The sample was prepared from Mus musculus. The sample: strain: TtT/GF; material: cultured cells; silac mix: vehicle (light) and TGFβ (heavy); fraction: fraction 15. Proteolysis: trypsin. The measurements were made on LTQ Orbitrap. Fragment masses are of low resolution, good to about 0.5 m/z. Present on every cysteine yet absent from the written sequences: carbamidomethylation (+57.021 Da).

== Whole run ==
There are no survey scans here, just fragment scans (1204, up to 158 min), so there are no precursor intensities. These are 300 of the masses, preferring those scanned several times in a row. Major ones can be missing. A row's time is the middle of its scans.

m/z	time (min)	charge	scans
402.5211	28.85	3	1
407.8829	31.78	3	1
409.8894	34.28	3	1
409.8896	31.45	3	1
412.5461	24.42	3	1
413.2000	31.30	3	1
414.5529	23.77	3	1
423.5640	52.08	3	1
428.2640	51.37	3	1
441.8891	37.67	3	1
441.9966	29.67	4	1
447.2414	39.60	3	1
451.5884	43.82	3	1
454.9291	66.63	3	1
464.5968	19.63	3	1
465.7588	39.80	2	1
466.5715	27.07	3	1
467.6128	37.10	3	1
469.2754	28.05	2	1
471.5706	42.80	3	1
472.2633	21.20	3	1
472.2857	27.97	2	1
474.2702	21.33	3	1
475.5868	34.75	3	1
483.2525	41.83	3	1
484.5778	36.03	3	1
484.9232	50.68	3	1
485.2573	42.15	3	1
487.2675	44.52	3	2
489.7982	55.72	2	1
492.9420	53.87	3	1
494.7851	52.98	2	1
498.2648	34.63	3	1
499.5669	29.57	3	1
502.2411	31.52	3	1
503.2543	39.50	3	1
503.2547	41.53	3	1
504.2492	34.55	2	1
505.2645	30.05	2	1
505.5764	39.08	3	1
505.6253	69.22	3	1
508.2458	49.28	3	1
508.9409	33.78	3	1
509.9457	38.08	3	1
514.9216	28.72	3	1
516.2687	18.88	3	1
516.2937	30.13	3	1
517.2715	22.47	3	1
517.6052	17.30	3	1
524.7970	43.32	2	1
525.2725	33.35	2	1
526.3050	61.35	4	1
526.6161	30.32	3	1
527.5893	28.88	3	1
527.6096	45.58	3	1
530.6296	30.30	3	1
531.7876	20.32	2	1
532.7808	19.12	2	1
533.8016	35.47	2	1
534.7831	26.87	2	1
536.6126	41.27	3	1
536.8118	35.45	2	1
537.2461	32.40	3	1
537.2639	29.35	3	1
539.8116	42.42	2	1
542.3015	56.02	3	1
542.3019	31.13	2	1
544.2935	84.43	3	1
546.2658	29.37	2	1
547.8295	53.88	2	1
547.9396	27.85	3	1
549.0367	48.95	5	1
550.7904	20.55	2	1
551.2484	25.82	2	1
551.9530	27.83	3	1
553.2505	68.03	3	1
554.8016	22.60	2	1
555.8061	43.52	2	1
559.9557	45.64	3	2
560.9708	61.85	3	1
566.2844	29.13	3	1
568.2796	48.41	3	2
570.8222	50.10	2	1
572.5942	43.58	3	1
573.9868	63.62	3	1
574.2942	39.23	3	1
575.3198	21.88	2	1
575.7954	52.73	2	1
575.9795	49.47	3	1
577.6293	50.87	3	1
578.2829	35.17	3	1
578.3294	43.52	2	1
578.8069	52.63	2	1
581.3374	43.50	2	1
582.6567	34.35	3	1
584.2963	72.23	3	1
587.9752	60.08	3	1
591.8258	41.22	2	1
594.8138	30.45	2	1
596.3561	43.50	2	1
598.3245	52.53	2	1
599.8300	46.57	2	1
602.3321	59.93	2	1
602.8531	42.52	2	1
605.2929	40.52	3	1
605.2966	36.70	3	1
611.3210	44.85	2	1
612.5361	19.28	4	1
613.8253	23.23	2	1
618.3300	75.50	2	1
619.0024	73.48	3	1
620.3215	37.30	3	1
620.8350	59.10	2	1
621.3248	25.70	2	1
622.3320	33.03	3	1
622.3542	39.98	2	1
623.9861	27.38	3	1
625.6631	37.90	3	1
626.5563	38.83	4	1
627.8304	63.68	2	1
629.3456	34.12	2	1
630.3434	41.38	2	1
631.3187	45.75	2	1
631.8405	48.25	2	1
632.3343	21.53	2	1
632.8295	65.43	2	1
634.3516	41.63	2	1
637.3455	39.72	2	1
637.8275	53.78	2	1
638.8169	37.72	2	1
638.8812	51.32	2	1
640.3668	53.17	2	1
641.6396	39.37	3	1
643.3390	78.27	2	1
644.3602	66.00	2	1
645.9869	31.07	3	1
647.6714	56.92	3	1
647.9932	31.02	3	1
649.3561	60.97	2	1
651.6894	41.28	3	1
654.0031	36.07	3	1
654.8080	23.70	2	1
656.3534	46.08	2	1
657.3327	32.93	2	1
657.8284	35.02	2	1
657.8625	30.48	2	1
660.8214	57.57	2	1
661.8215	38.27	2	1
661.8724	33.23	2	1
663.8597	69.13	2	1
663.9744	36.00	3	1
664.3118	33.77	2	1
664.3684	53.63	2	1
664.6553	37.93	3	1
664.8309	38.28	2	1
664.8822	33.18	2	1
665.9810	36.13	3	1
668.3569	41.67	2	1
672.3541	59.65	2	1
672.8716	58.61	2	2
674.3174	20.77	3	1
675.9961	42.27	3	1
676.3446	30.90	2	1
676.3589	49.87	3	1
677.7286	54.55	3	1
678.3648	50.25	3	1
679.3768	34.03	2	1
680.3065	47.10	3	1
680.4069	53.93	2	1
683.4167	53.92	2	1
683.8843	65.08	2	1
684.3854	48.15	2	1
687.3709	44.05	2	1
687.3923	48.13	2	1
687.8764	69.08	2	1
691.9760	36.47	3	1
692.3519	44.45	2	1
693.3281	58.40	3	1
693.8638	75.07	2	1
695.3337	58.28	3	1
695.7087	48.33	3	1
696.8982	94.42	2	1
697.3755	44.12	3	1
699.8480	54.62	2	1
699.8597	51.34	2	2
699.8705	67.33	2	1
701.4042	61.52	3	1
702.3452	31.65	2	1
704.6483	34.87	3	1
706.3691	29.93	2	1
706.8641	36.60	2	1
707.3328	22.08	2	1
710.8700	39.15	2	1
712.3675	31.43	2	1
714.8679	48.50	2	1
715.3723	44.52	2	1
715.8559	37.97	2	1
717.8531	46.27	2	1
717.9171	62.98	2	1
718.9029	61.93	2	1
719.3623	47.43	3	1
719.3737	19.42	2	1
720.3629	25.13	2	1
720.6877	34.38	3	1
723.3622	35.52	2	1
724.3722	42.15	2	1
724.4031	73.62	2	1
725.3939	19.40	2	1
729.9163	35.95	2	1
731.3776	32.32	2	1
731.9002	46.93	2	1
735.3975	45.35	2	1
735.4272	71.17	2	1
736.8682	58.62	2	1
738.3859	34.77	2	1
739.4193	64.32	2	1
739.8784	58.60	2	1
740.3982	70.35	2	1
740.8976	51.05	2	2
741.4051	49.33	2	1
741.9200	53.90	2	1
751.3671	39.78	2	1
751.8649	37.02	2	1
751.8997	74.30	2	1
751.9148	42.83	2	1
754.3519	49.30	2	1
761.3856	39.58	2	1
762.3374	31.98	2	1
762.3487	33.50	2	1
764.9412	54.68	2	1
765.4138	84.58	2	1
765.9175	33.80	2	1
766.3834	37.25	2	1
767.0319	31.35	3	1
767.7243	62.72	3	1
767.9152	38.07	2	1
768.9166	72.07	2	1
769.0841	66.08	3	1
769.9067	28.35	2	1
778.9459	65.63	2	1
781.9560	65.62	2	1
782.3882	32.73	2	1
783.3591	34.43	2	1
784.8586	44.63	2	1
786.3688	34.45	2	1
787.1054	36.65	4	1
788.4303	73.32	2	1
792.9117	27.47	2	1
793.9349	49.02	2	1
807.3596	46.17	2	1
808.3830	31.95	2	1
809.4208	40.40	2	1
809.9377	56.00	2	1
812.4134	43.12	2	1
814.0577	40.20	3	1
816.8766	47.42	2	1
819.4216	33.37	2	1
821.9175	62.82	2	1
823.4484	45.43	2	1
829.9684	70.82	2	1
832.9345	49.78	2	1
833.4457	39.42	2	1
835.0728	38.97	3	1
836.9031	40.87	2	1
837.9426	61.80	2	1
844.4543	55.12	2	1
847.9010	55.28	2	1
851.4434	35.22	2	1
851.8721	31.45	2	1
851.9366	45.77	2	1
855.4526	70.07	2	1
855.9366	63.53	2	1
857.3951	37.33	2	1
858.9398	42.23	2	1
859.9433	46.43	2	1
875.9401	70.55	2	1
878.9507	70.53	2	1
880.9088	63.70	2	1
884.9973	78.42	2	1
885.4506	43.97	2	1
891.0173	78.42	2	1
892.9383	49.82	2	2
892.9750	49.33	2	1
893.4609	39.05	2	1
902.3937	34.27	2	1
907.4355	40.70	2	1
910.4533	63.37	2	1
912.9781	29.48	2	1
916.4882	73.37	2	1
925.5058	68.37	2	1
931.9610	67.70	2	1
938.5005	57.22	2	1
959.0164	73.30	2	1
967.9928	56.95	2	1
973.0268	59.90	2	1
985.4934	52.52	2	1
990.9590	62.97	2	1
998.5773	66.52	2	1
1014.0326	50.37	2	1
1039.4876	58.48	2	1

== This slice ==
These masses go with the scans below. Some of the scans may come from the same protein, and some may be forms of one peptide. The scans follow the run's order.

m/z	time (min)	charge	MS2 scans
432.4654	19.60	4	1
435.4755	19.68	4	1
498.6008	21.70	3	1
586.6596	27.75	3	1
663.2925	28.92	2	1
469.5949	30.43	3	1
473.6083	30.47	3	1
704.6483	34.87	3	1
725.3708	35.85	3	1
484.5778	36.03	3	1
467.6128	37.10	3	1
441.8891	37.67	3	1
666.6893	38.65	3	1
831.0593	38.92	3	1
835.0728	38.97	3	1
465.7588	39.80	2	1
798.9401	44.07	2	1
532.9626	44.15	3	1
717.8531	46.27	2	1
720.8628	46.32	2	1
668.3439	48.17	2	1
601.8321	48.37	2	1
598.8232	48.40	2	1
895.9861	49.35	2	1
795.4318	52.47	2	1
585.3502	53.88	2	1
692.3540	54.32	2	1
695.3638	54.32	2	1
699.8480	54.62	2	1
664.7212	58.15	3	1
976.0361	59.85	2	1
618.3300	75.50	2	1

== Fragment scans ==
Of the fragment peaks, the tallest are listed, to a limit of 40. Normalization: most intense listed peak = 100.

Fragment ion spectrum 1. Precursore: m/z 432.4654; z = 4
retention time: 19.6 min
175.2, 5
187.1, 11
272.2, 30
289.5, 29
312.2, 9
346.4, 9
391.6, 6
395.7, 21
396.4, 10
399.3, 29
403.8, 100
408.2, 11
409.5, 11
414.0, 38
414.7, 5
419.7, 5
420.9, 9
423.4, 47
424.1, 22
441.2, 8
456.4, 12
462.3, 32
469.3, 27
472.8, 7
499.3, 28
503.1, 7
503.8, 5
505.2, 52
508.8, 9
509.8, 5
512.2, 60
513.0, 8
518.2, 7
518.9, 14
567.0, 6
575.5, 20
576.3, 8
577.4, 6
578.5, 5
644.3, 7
Fragment matches:
175.2 y1
187.1 a2
289.5 b5(2+) or y4(2+)
312.2 y2
346.4 b6(2+) or y8(3+)
395.7 b7(2+)
403.8 y6(2+)
441.2 y3
462.3 y11(3+)
469.3 y7(2+)
505.2 y12(3+)
508.8 b9-H2O(2+)
518.9 y8(2+)
575.5 b10(2+)
Ranked matches: {"DVKPHNVMIDHEHR": "almost certain"}

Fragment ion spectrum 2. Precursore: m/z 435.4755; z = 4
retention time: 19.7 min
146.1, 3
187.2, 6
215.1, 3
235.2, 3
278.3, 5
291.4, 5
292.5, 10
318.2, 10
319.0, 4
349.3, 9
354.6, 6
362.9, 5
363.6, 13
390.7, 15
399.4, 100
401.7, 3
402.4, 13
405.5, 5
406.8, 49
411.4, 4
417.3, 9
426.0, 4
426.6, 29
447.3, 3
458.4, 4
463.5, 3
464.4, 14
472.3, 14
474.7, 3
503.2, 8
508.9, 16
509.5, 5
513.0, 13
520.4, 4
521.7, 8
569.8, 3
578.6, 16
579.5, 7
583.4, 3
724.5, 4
Fragment matches:
187.2 a2
215.1 b2
292.5 b5(2+) or y4(2+)
318.2 y2
349.3 b3 or b6(2+)
406.8 y6(2+)
447.3 y3
464.4 b8(2+) or y11(3+)
472.3 y7(2+)
513.0 y8-H2O(2+)
521.7 y8(2+)
578.6 b10(2+) or y9(2+)
583.4 b5
Ranked matches: {"DVK[+6.0201]PHNVMIDHEHR[+6.0201]": "almost certain"}

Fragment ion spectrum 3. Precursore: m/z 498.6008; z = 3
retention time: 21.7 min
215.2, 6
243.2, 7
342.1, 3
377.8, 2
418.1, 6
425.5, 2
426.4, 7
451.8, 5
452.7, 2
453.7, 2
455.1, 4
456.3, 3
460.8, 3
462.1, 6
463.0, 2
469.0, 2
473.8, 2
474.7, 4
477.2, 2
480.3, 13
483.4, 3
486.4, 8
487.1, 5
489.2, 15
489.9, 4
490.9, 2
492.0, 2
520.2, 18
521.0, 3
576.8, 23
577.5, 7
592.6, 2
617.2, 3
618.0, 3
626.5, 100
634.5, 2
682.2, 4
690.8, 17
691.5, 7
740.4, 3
Fragment matches:
215.2 a2
243.2 b2
342.1 b3
377.8 b6(2+)
426.4 b7(2+)
451.8 y7(2+)
520.2 y8(2+)
576.8 y9(2+)
626.5 y10(2+)
690.8 y11(2+)
740.4 y6
Ranked matches: {"IEVLHR[+6.0201]PENCSK[+6.0201]": "almost certain"}

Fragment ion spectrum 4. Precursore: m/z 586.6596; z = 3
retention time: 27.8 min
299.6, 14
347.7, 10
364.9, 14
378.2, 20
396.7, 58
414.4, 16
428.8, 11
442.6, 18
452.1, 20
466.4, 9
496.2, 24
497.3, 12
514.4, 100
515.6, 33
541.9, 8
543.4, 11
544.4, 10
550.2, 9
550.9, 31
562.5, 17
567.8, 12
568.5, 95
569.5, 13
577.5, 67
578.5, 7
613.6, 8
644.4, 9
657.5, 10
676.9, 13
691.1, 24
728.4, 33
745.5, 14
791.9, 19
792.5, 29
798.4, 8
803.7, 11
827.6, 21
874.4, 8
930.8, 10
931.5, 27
Fragment matches:
364.9 b7(2+)
378.2 y3
414.4 b8(2+)
466.4 y8(2+)
613.6 b12-H2O(2+)
644.4 y5
657.5 b6 or y12(2+)
691.1 b13(2+)
728.4 b7
745.5 y6
798.4 y15(2+)
803.7 b15(2+)
827.6 b8
874.4 y7
931.5 y8
Ranked matches: {"R[+6.0201]PGQVLAVGETEHPQK[+6.0201]": "almost certain"}

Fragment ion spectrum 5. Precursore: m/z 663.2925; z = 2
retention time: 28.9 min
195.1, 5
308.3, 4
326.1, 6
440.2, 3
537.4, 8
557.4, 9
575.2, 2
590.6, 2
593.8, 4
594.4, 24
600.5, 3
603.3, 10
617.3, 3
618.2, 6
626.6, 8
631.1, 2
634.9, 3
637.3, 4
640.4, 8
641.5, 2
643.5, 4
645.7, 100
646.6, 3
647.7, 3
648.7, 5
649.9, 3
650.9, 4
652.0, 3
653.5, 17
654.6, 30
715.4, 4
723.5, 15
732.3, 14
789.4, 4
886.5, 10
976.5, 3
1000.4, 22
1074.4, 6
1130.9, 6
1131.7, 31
Fragment matches:
195.1 b2
308.3 b3-H2O
326.1 b3
537.4 y5
557.4 y10-H2O(2+)
575.2 a5
594.4 y6
603.3 b5
634.9 y11(2+)
654.6 parent-H2O(2+)
715.4 b6-NH3
723.5 y7
732.3 b6
789.4 b7
886.5 y8 or b8
1000.4 y9
1074.4 b10
1131.7 y10
Ranked matches: {"GHMNYEGPGMAR[+6.0201]": "almost certain"}

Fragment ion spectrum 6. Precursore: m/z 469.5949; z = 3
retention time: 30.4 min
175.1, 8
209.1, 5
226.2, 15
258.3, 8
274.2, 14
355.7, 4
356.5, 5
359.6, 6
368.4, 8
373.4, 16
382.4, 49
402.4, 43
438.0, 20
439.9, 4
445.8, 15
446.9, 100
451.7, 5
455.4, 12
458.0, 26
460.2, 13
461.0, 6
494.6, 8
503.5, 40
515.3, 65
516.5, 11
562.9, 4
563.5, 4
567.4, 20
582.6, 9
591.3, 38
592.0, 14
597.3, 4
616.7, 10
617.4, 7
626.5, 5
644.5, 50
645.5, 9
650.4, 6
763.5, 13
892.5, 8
Fragment matches:
175.1 y1
226.2 b2
258.3 y4(2+)
274.2 y2
373.4 b7-H2O(2+)
382.4 b7(2+)
402.4 y3
438.0 b8-H2O(2+)
446.9 b8(2+)
503.5 b9(2+)
515.3 y4
516.5 y4+i
567.4 b10(2+)
582.6 y10-H2O(2+)
591.3 y10(2+)
616.7 b11(2+)
626.5 y5-H2O
644.5 y5
645.5 y5+i
650.4 b6
763.5 b7
892.5 b8
Ranked matches: {"KPHAESLELQVR": "almost certain"}

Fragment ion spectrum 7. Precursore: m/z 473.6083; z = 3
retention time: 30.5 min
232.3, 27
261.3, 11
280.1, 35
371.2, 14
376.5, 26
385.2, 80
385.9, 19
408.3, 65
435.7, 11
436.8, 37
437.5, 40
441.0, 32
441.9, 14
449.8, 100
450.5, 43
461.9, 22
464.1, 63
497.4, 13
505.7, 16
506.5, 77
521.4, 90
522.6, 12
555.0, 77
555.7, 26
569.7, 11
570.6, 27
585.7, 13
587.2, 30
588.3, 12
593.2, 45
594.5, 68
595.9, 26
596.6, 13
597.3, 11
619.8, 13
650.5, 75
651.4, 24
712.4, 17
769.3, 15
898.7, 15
Fragment matches:
232.3 b2
261.3 y4(2+)
280.1 y2
376.5 b7-H2O(2+)
385.2 b7(2+)
408.3 y3
441.0 b8-H2O(2+)
449.8 b8(2+)
497.4 b9-H2O(2+)
506.5 b9(2+)
521.4 y4
522.6 y4+i
570.6 b10(2+)
594.5 y10(2+)
619.8 b11(2+)
650.5 y5
651.4 y5+i
Ranked matches: {"K[+6.0201]PHAESLELQVR[+6.0201]": "almost certain"}

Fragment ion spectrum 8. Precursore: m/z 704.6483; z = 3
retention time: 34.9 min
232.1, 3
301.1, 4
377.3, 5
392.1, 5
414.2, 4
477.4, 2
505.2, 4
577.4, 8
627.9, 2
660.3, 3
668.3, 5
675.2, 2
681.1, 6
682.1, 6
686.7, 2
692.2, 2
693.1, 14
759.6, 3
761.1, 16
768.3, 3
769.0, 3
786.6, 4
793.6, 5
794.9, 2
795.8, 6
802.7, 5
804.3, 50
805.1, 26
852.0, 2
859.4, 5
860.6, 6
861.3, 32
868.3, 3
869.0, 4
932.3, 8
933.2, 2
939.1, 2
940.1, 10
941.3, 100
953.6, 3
Fragment matches:
232.1 b2
377.3 y3
392.1 b3
505.2 b4
577.4 y5
660.3 b12(2+)
761.1 y14(2+)
768.3 b14(2+)
804.3 y15(2+)
859.4 b16-H2O(2+)
861.3 y16(2+)
932.3 y17-H2O(2+) or y17-NH3(2+)
941.3 y17(2+)
953.6 y8
Ranked matches: {"ACCISTGGHSQCSESLPVR[+6.0201]": "almost certain"}

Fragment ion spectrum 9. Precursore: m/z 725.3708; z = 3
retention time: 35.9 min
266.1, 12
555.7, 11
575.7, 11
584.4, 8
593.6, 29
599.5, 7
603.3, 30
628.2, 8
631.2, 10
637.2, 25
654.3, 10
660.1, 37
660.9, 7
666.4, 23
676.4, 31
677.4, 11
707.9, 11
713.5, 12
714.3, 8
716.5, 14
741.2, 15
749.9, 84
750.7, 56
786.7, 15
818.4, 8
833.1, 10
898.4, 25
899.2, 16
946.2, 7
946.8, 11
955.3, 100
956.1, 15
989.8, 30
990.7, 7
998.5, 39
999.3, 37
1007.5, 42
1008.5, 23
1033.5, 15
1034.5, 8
Fragment matches:
266.1 y2
584.4 b10(2+)
599.5 b16(3+)
603.3 b5
628.2 y11(2+)
637.2 b17(3+)
676.4 y6
677.4 y6+i
749.9 b13(2+)
786.7 y14(2+)
818.4 b7
833.1 b15-H2O(2+)
898.4 b16(2+)
946.2 b17-H2O(2+)
955.3 b17(2+)
998.5 b18(2+)
1007.5 y9
1008.5 y9+i
1033.5 b9
1034.5 b9+i
Ranked matches: {"VER[+6.0201]PDSQTNK[+6.0201]PPHPSLLSC": "almost certain"}

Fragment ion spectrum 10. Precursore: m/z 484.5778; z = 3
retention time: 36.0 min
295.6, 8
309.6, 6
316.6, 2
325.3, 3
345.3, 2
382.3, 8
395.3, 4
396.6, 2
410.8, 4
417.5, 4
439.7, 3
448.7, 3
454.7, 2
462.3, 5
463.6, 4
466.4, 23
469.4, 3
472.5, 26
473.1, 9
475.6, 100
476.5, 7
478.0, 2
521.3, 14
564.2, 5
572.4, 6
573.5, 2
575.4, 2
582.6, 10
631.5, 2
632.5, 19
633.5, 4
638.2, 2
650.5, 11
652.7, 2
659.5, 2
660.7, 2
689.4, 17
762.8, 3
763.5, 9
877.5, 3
Fragment matches:
316.6 y6(2+)
325.3 y3
345.3 b6(2+)
382.3 y7(2+)
410.8 b7(2+)
462.3 y4
466.4 y9(2+)
521.3 b4
575.4 y5
632.5 y6
633.5 y6+i
650.5 b12(2+)
689.4 b6
763.5 y7
877.5 b8
Ranked matches: {"R[+6.0201]DGWPAMGIHGDK[+6.0201]": "almost certain"}

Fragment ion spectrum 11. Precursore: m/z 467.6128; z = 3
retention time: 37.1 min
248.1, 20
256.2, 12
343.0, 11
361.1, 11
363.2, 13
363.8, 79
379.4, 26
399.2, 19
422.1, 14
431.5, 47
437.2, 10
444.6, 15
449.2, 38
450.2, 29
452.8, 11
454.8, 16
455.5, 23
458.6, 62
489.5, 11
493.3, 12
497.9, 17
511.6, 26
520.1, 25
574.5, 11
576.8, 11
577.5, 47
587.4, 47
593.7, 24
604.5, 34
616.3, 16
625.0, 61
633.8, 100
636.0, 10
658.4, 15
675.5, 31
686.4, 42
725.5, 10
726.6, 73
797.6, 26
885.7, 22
Fragment matches:
363.8 y6(2+)
379.4 y3
520.1 y9(2+)
577.5 y10(2+)
587.4 b5-NH3
604.5 b5
625.0 b11(2+)
633.8 y11(2+)
675.5 b6
726.6 y6
797.6 y7
885.7 b8
Ranked matches: {"K[+6.0201]LDIQAPLHPEK[+6.0201]": "almost certain"}

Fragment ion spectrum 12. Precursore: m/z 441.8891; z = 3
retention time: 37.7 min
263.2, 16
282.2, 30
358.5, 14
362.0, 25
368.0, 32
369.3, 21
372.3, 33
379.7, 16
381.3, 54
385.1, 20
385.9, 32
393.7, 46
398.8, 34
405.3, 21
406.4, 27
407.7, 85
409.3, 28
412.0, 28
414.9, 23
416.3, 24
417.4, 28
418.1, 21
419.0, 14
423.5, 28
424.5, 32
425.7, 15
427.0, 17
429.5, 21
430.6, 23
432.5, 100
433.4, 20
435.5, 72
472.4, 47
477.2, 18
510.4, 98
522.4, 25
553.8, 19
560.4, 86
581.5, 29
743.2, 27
Fragment matches:
282.2 y2
372.3 b7(2+)
381.3 y3
407.7 b8(2+)
472.4 b9(2+)
510.4 y4
560.4 y10(2+)
581.5 y5
743.2 b7
Ranked matches: {"GFGHLCAAEVTR[+6.0201]": "almost certain"}

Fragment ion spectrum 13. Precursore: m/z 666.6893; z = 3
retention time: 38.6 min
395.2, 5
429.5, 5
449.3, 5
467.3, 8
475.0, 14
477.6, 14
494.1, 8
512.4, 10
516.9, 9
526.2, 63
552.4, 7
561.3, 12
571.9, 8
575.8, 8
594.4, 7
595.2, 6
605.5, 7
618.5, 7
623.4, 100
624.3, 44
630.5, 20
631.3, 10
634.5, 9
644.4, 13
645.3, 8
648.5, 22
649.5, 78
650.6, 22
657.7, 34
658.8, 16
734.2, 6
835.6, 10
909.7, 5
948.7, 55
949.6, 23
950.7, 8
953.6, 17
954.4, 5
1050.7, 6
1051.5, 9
Fragment matches:
475.0 b8(2+) or y13-H2O(3+)
477.6 y9(2+)
526.2 y10(2+)
571.9 b10(2+)
644.4 y6
835.6 b7
948.7 b8
949.6 b8+i
953.6 y9
1050.7 y10
Ranked matches: {"R[+6.0201]PPSDLYLPPPDHGTPAR[+6.0201]": "about even"}

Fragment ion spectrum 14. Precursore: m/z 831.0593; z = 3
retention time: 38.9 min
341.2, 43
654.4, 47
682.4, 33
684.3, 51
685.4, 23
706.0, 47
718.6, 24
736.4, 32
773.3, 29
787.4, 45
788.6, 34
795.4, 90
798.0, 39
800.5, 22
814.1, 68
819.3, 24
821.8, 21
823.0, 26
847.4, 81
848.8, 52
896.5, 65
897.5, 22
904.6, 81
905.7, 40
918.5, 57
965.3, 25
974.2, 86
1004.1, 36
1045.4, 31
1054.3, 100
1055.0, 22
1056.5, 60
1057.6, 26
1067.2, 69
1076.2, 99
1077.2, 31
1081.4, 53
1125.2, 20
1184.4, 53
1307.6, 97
Fragment matches:
341.2 y3
654.4 y13(2+)
682.4 b6
684.3 y8
685.4 y8+i
706.0 b12(2+)
718.6 y14(2+)
736.4 y20(3+)
773.3 y21-H2O(3+)
787.4 b13(2+)
795.4 b7
823.0 b14(2+)
847.4 y9
848.8 y16(2+)
896.5 b8
897.5 b8+i
904.6 b15(2+)
918.5 y10
965.3 y18-H2O(2+) or y18-NH3(2+)
974.2 y18(2+)
1004.1 b18(2+)
1054.3 y19(2+)
1056.5 b9
1057.6 b9+i
1076.2 b20(2+)
1081.4 y11
1184.4 b10
1307.6 y13
Ranked matches: {"VGEVCHITCKPEYAYGAAGSPPK": "almost certain"}

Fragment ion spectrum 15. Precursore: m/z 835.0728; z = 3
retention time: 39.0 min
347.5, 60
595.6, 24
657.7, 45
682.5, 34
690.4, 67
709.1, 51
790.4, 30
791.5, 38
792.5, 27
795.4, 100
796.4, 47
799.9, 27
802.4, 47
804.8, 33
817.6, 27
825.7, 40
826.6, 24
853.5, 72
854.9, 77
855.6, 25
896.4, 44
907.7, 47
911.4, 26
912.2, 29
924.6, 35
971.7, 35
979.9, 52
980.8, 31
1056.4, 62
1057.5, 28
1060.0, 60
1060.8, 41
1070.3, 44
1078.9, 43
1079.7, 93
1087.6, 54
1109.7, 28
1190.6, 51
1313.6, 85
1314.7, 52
Relative to scan 14, the neutral mass is about 12.04 Da heavier. Recurring here: scan 14's b7, b8 and b9. Shifted by that mass, divided by the ion's charge: scan 14's y16(2+) to 854.9, y18(2+) to 979.9, y19(2+) to 1060.0.
Fragment matches:
595.6 b10(2+)
657.7 y13(2+)
690.4 y8
709.1 b12(2+)
790.4 b13(2+)
795.4 b7
796.4 b7+i
802.4 y22(3+)
804.8 y15(2+)
817.6 b14-NH3(2+)
825.7 b14(2+)
853.5 y9
854.9 y16(2+)
896.4 b8
907.7 b15(2+)
911.4 y17(2+)
924.6 y10
971.7 b17(2+)
979.9 y18(2+)
1056.4 b9
1057.5 b9+i
1060.0 y19(2+)
1078.9 b20(2+)
1087.6 y11
1109.7 y20(2+)
1190.6 b10
1313.6 y13
1314.7 y13+i
Ranked matches: {"VGEVCHITCK[+6.0201]PEYAYGAAGSPPK[+6.0201]": "almost certain"}

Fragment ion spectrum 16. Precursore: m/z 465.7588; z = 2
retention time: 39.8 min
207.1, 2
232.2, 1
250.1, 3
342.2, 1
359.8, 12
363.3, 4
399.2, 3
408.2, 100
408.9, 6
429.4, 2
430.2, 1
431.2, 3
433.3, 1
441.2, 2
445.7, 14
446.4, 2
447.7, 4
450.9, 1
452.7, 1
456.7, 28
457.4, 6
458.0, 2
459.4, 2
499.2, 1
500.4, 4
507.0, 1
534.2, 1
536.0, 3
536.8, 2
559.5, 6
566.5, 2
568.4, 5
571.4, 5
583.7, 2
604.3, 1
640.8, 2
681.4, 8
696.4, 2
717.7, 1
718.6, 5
Fragment matches:
250.1 y2
359.8 y6(2+)
363.3 y3
408.2 y7(2+)
431.2 b4
456.7 parent-H2O(2+)
500.4 y4
568.4 b5
571.4 y5
681.4 b6
718.6 y6
Ranked matches: {"DPFAHLPK[+6.0201]": "almost certain"}

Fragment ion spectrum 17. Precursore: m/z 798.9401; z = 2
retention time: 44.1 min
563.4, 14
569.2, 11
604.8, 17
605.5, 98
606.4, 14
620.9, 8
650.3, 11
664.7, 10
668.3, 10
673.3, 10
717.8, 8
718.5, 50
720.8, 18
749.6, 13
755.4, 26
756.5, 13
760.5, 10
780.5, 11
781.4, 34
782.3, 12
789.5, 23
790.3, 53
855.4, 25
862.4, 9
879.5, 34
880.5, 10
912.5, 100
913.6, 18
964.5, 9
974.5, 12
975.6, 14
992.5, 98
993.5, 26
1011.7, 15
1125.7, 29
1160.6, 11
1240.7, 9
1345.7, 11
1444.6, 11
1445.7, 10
Fragment matches:
563.4 y12(2+)
569.2 b6-NH3
605.5 y7
606.4 y7+i
620.9 y13(2+)
668.3 b7-NH3
718.5 y8
720.8 y15(2+)
749.6 y16(2+)
790.3 parent-H2O(2+)
862.4 b9-NH3
879.5 b9
880.5 b9+i
912.5 y10
913.6 y10+i
964.5 a10
974.5 b10-H2O
975.6 b10-NH3
992.5 b10
993.5 b10+i
1011.7 y11
1125.7 y12
1160.6 b12
1240.7 y13
1345.7 b15
Ranked matches: {"VGSLDNVGHLPAGGAVK[+6.0201]": "almost certain"}

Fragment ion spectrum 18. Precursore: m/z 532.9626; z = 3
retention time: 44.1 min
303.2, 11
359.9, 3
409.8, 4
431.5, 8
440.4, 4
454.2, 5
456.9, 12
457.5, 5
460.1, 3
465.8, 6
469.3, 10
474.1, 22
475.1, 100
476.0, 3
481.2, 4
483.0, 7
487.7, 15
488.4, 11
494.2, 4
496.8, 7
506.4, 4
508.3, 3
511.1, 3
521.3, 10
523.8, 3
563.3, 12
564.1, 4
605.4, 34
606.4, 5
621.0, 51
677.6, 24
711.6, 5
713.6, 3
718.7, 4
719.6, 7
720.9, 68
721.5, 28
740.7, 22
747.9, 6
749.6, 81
Same neutral mass as scan 17, in a different charge state and at about the same time. Shared peaks include that scan's y7, y12(2+), y13(2+), y15(2+) and y16(2+).
Fragment matches:
303.2 y7(2+)
359.9 y8(2+)
440.4 b9(2+)
454.2 b5-H2O
456.9 y10(2+)
487.7 b10-H2O(2+)
496.8 b10(2+)
506.4 y11(2+)
508.3 y6
563.3 y12(2+)
605.4 y7
606.4 y7+i
621.0 y13(2+)
677.6 y14(2+)
720.9 y15(2+)
749.6 y16(2+)
Ranked matches: {"VGSLDNVGHLPAGGAVK[+6.0201]": "almost certain"}

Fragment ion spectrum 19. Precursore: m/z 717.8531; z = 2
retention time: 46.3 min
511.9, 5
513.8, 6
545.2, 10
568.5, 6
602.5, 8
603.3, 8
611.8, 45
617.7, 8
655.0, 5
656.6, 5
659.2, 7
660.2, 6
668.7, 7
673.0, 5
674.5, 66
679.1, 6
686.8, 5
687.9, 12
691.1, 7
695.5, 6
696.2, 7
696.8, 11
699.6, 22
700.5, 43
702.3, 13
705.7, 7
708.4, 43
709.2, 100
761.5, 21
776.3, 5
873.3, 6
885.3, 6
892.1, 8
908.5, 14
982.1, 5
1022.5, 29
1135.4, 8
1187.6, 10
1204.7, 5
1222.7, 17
Fragment matches:
511.9 y8(2+)
545.2 y4
568.5 y9(2+)
611.8 y10(2+)
668.7 y11(2+)
674.5 y5 or b6
709.2 parent-H2O(2+)
761.5 b7 or y6
908.5 y7
1022.5 y8
1187.6 b10
1204.7 y10-H2O
1222.7 y10
Ranked matches: {"VLSLNFSECHTK": "almost certain"}

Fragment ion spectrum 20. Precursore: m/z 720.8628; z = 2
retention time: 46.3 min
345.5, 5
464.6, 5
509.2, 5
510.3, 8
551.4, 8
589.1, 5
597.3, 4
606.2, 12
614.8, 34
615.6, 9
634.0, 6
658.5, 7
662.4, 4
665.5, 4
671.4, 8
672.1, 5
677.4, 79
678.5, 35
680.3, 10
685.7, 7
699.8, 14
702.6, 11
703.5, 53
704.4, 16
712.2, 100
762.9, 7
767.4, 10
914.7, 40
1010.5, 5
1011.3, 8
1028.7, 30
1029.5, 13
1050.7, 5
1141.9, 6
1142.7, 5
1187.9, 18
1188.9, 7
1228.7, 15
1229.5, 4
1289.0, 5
Compared with scan 19, the neutral mass is about 6.02 Da heavier. Recurring here: that scan's b10. Moved by the same mass, divided by the ion's charge: scan 19's y4 to 551.4, y7 to 914.7, y8 to 1028.7, y10 to 1228.7, y10(2+) to 614.8.
Fragment matches:
510.3 b5-NH3
551.4 y4
606.2 y10-H2O(2+)
614.8 y10(2+)
671.4 y11(2+)
680.3 y5
712.2 parent-H2O(2+)
767.4 y6
914.7 y7
1010.5 y8-H2O
1028.7 y8
1029.5 y8+i
1050.7 b9
1187.9 b10
1188.9 b10+i
1228.7 y10
1229.5 y10+i
1289.0 b11
Ranked matches: {"VLSLNFSECHTK[+6.0201]": "almost certain"}

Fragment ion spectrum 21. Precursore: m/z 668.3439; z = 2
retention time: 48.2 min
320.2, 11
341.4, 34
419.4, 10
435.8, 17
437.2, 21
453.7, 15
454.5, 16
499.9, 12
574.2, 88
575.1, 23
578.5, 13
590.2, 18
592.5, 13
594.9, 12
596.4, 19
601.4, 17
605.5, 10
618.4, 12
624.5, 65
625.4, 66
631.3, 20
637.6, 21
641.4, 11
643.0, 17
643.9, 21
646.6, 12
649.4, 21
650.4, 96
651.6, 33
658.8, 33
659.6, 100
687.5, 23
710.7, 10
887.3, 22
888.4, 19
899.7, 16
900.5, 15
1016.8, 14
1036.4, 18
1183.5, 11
Fragment matches:
320.2 b3
437.2 y3
574.2 y4
575.1 y4+i
592.5 b10(2+)
631.3 b6-H2O
649.4 b6
659.6 parent-H2O(2+)
687.5 y5
887.3 y7
1036.4 b9
1183.5 b10
Ranked matches: {"TSMESLIHHFK[+6.0201]": "almost certain"}

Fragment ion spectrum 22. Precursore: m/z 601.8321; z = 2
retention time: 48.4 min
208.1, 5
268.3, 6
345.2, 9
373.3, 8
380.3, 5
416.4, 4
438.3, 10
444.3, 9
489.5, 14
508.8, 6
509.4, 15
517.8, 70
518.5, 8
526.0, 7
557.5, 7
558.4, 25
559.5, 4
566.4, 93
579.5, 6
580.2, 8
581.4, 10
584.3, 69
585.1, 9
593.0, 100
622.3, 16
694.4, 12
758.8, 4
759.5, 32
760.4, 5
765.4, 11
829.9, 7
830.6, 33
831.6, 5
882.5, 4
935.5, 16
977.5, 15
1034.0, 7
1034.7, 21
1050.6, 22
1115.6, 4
Fragment matches:
208.1 b3-H2O
268.3 y2
345.2 a4
373.3 b4
380.3 y7(2+)
438.3 y4
444.3 b5
489.5 y9(2+)
508.8 y10-H2O(2+)
509.4 y5
517.8 y10(2+)
526.0 b11(2+)
557.5 y11-H2O(2+)
566.4 y11(2+)
581.4 b6
593.0 parent-H2O(2+)
622.3 y6
694.4 b7
759.5 y7
760.4 y7+i
765.4 b8
830.6 y8
831.6 y8+i
935.5 b10
977.5 y9
1034.7 y10
1050.6 b11
Ranked matches: {"APGFAHLAGLDK[+6.0201]": "almost certain"}

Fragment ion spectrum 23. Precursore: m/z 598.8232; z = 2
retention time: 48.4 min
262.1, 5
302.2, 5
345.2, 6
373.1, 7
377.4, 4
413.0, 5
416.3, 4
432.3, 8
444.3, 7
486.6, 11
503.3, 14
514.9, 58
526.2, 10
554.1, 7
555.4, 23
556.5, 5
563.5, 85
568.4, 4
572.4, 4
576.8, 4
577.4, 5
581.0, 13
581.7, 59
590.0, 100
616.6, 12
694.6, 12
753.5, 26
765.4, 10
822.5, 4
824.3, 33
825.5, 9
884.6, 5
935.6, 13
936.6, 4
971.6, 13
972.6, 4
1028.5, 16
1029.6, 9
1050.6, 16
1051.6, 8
Against scan 22, this peptide measures about 6.02 Da lighter. Recurring here: that scan's b4, b5, b7, b8, b10 and b11. Moved by the same mass: scan 22's y2 to 262.1, y4 to 432.3, y5 to 503.3, y6 to 616.6, y7 to 753.5.
Fragment matches:
262.1 y2
345.2 a4
373.1 b4
377.4 y7(2+)
413.0 y8(2+)
416.3 a5
432.3 y4
444.3 b5
486.6 y9(2+)
503.3 y5
514.9 y10(2+)
563.5 y11(2+)
590.0 parent-H2O(2+)
616.6 y6
694.6 b7
753.5 y7
765.4 b8
822.5 b9
824.3 y8
825.5 y8+i
935.6 b10
936.6 b10+i
971.6 y9
972.6 y9+i
1028.5 y10
1029.6 y10+i
1050.6 b11
1051.6 b11+i
Ranked matches: {"APGFAHLAGLDK": "almost certain"}

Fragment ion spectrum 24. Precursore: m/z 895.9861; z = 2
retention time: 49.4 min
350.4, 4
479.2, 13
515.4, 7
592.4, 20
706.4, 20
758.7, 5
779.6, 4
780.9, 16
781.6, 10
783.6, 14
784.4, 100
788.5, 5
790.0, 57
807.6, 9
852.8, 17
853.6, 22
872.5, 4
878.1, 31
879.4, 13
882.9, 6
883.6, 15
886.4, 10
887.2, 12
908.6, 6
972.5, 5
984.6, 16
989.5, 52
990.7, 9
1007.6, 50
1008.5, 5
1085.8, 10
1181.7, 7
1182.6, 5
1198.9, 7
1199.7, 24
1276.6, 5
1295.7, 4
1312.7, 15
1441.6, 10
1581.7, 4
Fragment matches:
350.4 b3
479.2 b4
515.4 y5
592.4 b5
706.4 b6
779.6 a7
780.9 y15-H2O(2+)
784.4 y8
790.0 y15(2+)
807.6 b7
883.6 y9
887.2 parent-H2O(2+)
908.6 b8
984.6 y10
989.5 b9-H2O
990.7 b9-H2O+i
1007.6 b9
1008.5 b9+i
1085.8 y11
1181.7 y12-H2O
1199.7 y12
1276.6 b12
1295.7 y13-NH3
1312.7 y13
1441.6 y14
1581.7 b15
Ranked matches: {"IVHELNTTVPTASFAGK[+6.0201]": "almost certain"}

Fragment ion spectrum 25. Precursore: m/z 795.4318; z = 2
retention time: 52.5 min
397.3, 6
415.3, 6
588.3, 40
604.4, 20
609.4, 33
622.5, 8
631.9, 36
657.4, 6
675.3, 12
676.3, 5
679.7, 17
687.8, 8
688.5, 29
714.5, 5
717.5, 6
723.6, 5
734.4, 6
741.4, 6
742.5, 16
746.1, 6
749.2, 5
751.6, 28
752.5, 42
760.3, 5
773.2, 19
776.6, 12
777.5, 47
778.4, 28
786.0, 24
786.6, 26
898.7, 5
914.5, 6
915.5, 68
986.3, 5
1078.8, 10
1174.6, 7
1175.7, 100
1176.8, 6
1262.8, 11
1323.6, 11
Fragment matches:
397.3 b4-H2O
415.3 b4
588.3 y10(2+)
604.4 y5
631.9 y11(2+)
657.4 b6-H2O
675.3 b6
676.3 b6+i
679.7 y12-H2O(2+)
688.5 y12(2+)
717.5 y6
746.1 y13(2+)
786.6 parent-H2O(2+)
898.7 y8-NH3
915.5 y8
986.3 b9
1078.8 y9
1175.7 y10
1176.8 y10+i
1262.8 y11
1323.6 b12
Ranked matches: {"VDLSPYPTISHINK[+6.0201]": "almost certain"}

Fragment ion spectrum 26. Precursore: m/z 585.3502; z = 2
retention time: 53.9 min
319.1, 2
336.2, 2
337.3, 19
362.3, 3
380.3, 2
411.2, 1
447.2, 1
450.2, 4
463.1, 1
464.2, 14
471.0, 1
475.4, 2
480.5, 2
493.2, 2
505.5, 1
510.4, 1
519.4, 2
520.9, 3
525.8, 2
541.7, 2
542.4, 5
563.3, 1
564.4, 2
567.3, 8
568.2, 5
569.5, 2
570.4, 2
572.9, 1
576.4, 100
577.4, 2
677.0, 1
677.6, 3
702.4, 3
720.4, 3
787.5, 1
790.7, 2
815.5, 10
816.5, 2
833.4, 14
Fragment matches:
337.3 y3
362.3 b3-H2O
450.2 y4
464.2 y8(2+)
475.4 b4-H2O
520.9 y9(2+)
576.4 parent-H2O(2+)
677.6 y6
702.4 b6-H2O
720.4 b6
790.7 y7
815.5 b7-H2O
833.4 b7
Ranked matches: {"ELHINLIPSK[+6.0201]": "almost certain"}

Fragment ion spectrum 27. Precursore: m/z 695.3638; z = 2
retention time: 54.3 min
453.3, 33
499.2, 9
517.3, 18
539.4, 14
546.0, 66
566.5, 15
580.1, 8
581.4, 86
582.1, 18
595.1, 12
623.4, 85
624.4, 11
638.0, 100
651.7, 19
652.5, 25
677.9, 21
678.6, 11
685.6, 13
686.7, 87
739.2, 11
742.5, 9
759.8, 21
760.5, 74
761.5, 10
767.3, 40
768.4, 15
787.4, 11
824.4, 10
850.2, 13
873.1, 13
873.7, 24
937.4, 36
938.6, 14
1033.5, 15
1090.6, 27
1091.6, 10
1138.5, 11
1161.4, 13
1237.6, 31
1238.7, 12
Fragment matches:
453.3 y4
499.2 b5-H2O
517.3 b5 or y9(2+)
546.0 y10(2+)
566.5 y5
581.4 y11(2+)
623.4 y6
624.4 y6+i
638.0 y12(2+)
686.7 parent-H2O(2+)
760.5 y7
761.5 y7+i
767.3 b7
768.4 b7+i
824.4 b8
937.4 b9
938.6 b9+i
1033.5 y9
1090.6 y10
1091.6 y10+i
1138.5 b11
1237.6 b12
1238.7 b12+i
Ranked matches: {"DLAGCIHGLSNVK[+6.0201]": "almost certain"}

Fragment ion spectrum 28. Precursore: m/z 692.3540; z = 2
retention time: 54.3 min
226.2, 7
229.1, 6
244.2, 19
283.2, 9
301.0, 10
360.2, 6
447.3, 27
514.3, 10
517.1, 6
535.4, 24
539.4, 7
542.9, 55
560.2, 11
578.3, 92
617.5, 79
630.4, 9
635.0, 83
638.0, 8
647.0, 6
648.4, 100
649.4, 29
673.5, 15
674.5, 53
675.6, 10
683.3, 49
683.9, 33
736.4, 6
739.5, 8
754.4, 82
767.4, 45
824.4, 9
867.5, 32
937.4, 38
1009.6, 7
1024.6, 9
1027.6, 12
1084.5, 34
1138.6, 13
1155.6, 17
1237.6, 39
Compared with scan 27, this peptide measures about 6.02 Da lighter. Recurring here: that scan's b7, b8, b9 and b12. Moved by the same mass: that scan's y4 to 447.3, y5 to 560.2, y6 to 617.5, y7 to 754.4, y9 to 1027.6.
Fragment matches:
229.1 b2
360.2 y3
447.3 y4
514.3 y9(2+)
517.1 b5
542.9 y10(2+)
560.2 y5
578.3 y11(2+)
617.5 y6
630.4 b6
635.0 y12(2+)
683.3 parent-H2O(2+)
736.4 y7-H2O
754.4 y7
767.4 b7
824.4 b8
867.5 y8
937.4 b9
1009.6 y9-H2O
1024.6 b10
1027.6 y9
1084.5 y10
1138.6 b11 or y11-NH3
1155.6 y11
1237.6 b12
Ranked matches: {"DLAGCIHGLSNVK": "almost certain"}

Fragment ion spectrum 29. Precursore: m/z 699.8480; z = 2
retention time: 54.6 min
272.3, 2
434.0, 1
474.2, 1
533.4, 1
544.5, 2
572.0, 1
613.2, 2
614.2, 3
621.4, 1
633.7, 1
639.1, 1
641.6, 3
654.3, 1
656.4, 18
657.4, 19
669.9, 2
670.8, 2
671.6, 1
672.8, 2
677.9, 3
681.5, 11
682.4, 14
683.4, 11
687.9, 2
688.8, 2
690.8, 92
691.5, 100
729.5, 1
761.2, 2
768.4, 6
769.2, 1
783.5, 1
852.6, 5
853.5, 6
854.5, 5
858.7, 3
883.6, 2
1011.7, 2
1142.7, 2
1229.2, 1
Fragment matches:
614.2 b5-NH3
690.8 parent-H2O(2+)
768.4 y6
769.2 y6+i
883.6 y7
Ranked matches: {"QQMQDFFLAHK[+6.0201]": "highly likely"}

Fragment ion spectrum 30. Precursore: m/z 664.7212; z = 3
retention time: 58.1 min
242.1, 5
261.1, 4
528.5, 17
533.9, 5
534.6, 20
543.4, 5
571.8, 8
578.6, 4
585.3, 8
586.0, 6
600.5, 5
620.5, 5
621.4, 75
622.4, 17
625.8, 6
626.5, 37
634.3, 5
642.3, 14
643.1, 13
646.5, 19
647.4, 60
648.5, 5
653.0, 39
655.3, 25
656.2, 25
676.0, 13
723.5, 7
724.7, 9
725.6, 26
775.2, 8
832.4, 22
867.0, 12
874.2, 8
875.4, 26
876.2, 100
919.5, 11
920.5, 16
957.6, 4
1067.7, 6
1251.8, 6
Fragment matches:
242.1 b2
528.5 y9(2+)
543.4 b5
626.5 y11(2+)
642.3 b6
676.0 y12(2+)
723.5 b7-H2O
725.6 y13(2+)
775.2 y14(2+)
832.4 y15(2+)
867.0 y16-H2O(2+)
876.2 y16(2+)
919.5 b9-H2O
920.5 b17(2+)
1251.8 y11
Ranked matches: {"LQSDVVVPVPQSHQVLIK[+6.0201]": "highly likely"}

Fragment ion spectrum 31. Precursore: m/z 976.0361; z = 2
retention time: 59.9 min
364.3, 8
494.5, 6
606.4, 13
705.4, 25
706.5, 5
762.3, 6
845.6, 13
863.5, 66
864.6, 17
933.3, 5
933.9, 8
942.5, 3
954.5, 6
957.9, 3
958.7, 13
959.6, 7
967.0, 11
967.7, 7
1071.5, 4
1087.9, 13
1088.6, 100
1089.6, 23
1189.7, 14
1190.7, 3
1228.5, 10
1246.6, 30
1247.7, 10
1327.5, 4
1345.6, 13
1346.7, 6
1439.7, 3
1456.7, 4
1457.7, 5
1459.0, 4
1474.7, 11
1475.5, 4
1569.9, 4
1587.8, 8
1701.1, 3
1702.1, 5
Fragment matches:
364.3 b3
494.5 y4
606.4 b5
705.4 b6
706.5 b6+i
762.3 b7
845.6 b8-H2O
863.5 b8
864.6 b8+i
942.5 b9-H2O
967.0 parent-H2O(2+)
1071.5 y10-NH3
1088.6 y10
1089.6 y10+i
1189.7 y11
1190.7 y11+i
1246.6 y12
1247.7 y12+i
1345.6 y13
1346.7 y13+i
1439.7 b14-H2O
1456.7 y14-H2O
1474.7 y14
1569.9 y15-H2O
1587.8 y15
1701.1 y16
1702.1 b16
Ranked matches: {"LHIIEVGTPPTGNQPFPK[+6.0201]": "almost certain"}

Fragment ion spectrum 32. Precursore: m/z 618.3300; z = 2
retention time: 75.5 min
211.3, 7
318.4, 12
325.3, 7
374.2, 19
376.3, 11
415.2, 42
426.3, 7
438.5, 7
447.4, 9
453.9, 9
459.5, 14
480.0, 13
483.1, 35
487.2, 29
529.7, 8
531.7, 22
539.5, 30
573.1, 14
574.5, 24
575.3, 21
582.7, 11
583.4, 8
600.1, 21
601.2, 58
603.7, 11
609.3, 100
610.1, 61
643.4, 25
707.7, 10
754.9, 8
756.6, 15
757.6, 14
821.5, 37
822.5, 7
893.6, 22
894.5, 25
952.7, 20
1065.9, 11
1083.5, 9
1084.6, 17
Fragment matches:
325.3 b4-H2O
415.2 y3
438.5 y7-H2O(2+)
447.4 y7(2+)
483.1 y8(2+)
539.5 y9(2+)
609.3 parent-H2O(2+)
643.4 y5
756.6 y6
821.5 b8
822.5 b8+i
893.6 y7
952.7 b9
1083.5 b10
Ranked matches: {"ASLAHLLDMMK[+6.0201]": "almost certain"}

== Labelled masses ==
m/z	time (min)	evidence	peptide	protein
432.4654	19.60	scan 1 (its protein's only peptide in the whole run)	DVKPHNVMIDHEHR	Csnk2a1 (rests on one peptide)
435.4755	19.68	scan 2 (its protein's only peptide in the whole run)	DVK[+6.0201]PHNVMIDHEHR[+6.0201]	Csnk2a1 (rests on one peptide)
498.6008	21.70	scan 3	IEVLHR[+6.0201]PENCSK[+6.0201]	Fkbp7
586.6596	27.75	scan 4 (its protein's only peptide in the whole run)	R[+6.0201]PGQVLAVGETEHPQK[+6.0201]	Slc38a10 (rests on one peptide)
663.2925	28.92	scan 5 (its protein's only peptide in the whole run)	GHMNYEGPGMAR[+6.0201]	Wnk1 (rests on one peptide)
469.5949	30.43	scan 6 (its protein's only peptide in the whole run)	KPHAESLELQVR	Esyt1 (rests on one peptide)
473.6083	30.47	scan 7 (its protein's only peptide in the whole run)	K[+6.0201]PHAESLELQVR[+6.0201]	Esyt1 (rests on one peptide)
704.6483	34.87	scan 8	ACCISTGGHSQCSESLPVR[+6.0201]	Fndc3b
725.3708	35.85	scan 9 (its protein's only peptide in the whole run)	VER[+6.0201]PDSQTNK[+6.0201]PPHPSLLSC	Atad3a (rests on one peptide)
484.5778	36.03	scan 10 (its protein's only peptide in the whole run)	R[+6.0201]DGWPAMGIHGDK[+6.0201]	Ddx5 (rests on one peptide)
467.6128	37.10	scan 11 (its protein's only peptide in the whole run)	K[+6.0201]LDIQAPLHPEK[+6.0201]	Clpb (rests on one peptide)
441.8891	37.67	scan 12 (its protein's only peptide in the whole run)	GFGHLCAAEVTR[+6.0201]	Stard13 (rests on one peptide)
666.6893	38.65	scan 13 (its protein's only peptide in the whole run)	R[+6.0201]PPSDLYLPPPDHGTPAR[+6.0201] (only a guess)	Ncor2, if the peptide is right (rests on one peptide)
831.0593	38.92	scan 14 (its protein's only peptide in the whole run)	VGEVCHITCKPEYAYGAAGSPPK	Fkbp4 (rests on one peptide)
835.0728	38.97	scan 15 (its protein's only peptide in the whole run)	VGEVCHITCK[+6.0201]PEYAYGAAGSPPK[+6.0201]	Fkbp4 (rests on one peptide)
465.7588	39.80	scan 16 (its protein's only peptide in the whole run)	DPFAHLPK[+6.0201]	Eef1g (rests on one peptide)
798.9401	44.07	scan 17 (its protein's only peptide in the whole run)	VGSLDNVGHLPAGGAVK[+6.0201]	Map4 (rests on one peptide)
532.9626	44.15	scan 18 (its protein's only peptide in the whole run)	VGSLDNVGHLPAGGAVK[+6.0201]	Map4 (rests on one peptide)
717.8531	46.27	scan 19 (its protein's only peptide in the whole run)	VLSLNFSECHTK	G3bp2 (rests on one peptide)
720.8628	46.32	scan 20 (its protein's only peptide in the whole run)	VLSLNFSECHTK[+6.0201]	G3bp2 (rests on one peptide)
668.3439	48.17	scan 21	TSMESLIHHFK[+6.0201]	Ndufs2
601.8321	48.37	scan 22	APGFAHLAGLDK[+6.0201]	Ndufs2
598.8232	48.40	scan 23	APGFAHLAGLDK	Ndufs2
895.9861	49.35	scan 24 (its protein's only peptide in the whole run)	IVHELNTTVPTASFAGK[+6.0201]	Mix23 (rests on one peptide)
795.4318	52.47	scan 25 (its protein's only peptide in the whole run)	VDLSPYPTISHINK[+6.0201]	Gstz1 (rests on one peptide)
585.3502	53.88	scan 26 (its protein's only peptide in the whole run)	ELHINLIPSK[+6.0201]	Hsp90aa1 (rests on one peptide)
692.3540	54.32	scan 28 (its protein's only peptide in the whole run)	DLAGCIHGLSNVK	Idh2 (rests on one peptide)
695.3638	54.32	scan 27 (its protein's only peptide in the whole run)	DLAGCIHGLSNVK[+6.0201]	Idh2 (rests on one peptide)
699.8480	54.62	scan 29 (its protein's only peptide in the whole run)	QQMQDFFLAHK[+6.0201]	Srrt (rests on one peptide)
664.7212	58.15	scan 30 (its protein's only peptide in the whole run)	LQSDVVVPVPQSHQVLIK[+6.0201]	Cryz (rests on one peptide)
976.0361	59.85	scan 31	LHIIEVGTPPTGNQPFPK[+6.0201]	Cltc
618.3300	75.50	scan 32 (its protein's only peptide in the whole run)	ASLAHLLDMMK[+6.0201]	Itpr3 (rests on one peptide)

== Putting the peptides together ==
- Scans 21, 22 and 23: 2 peptides of NADH dehydrogenase [ubiquinone] iron-sulfur protein 2, mitochondrial (Ndufs2, Q91WD5). These scans cover residues 373-383 and 426-437 of its 463 residues.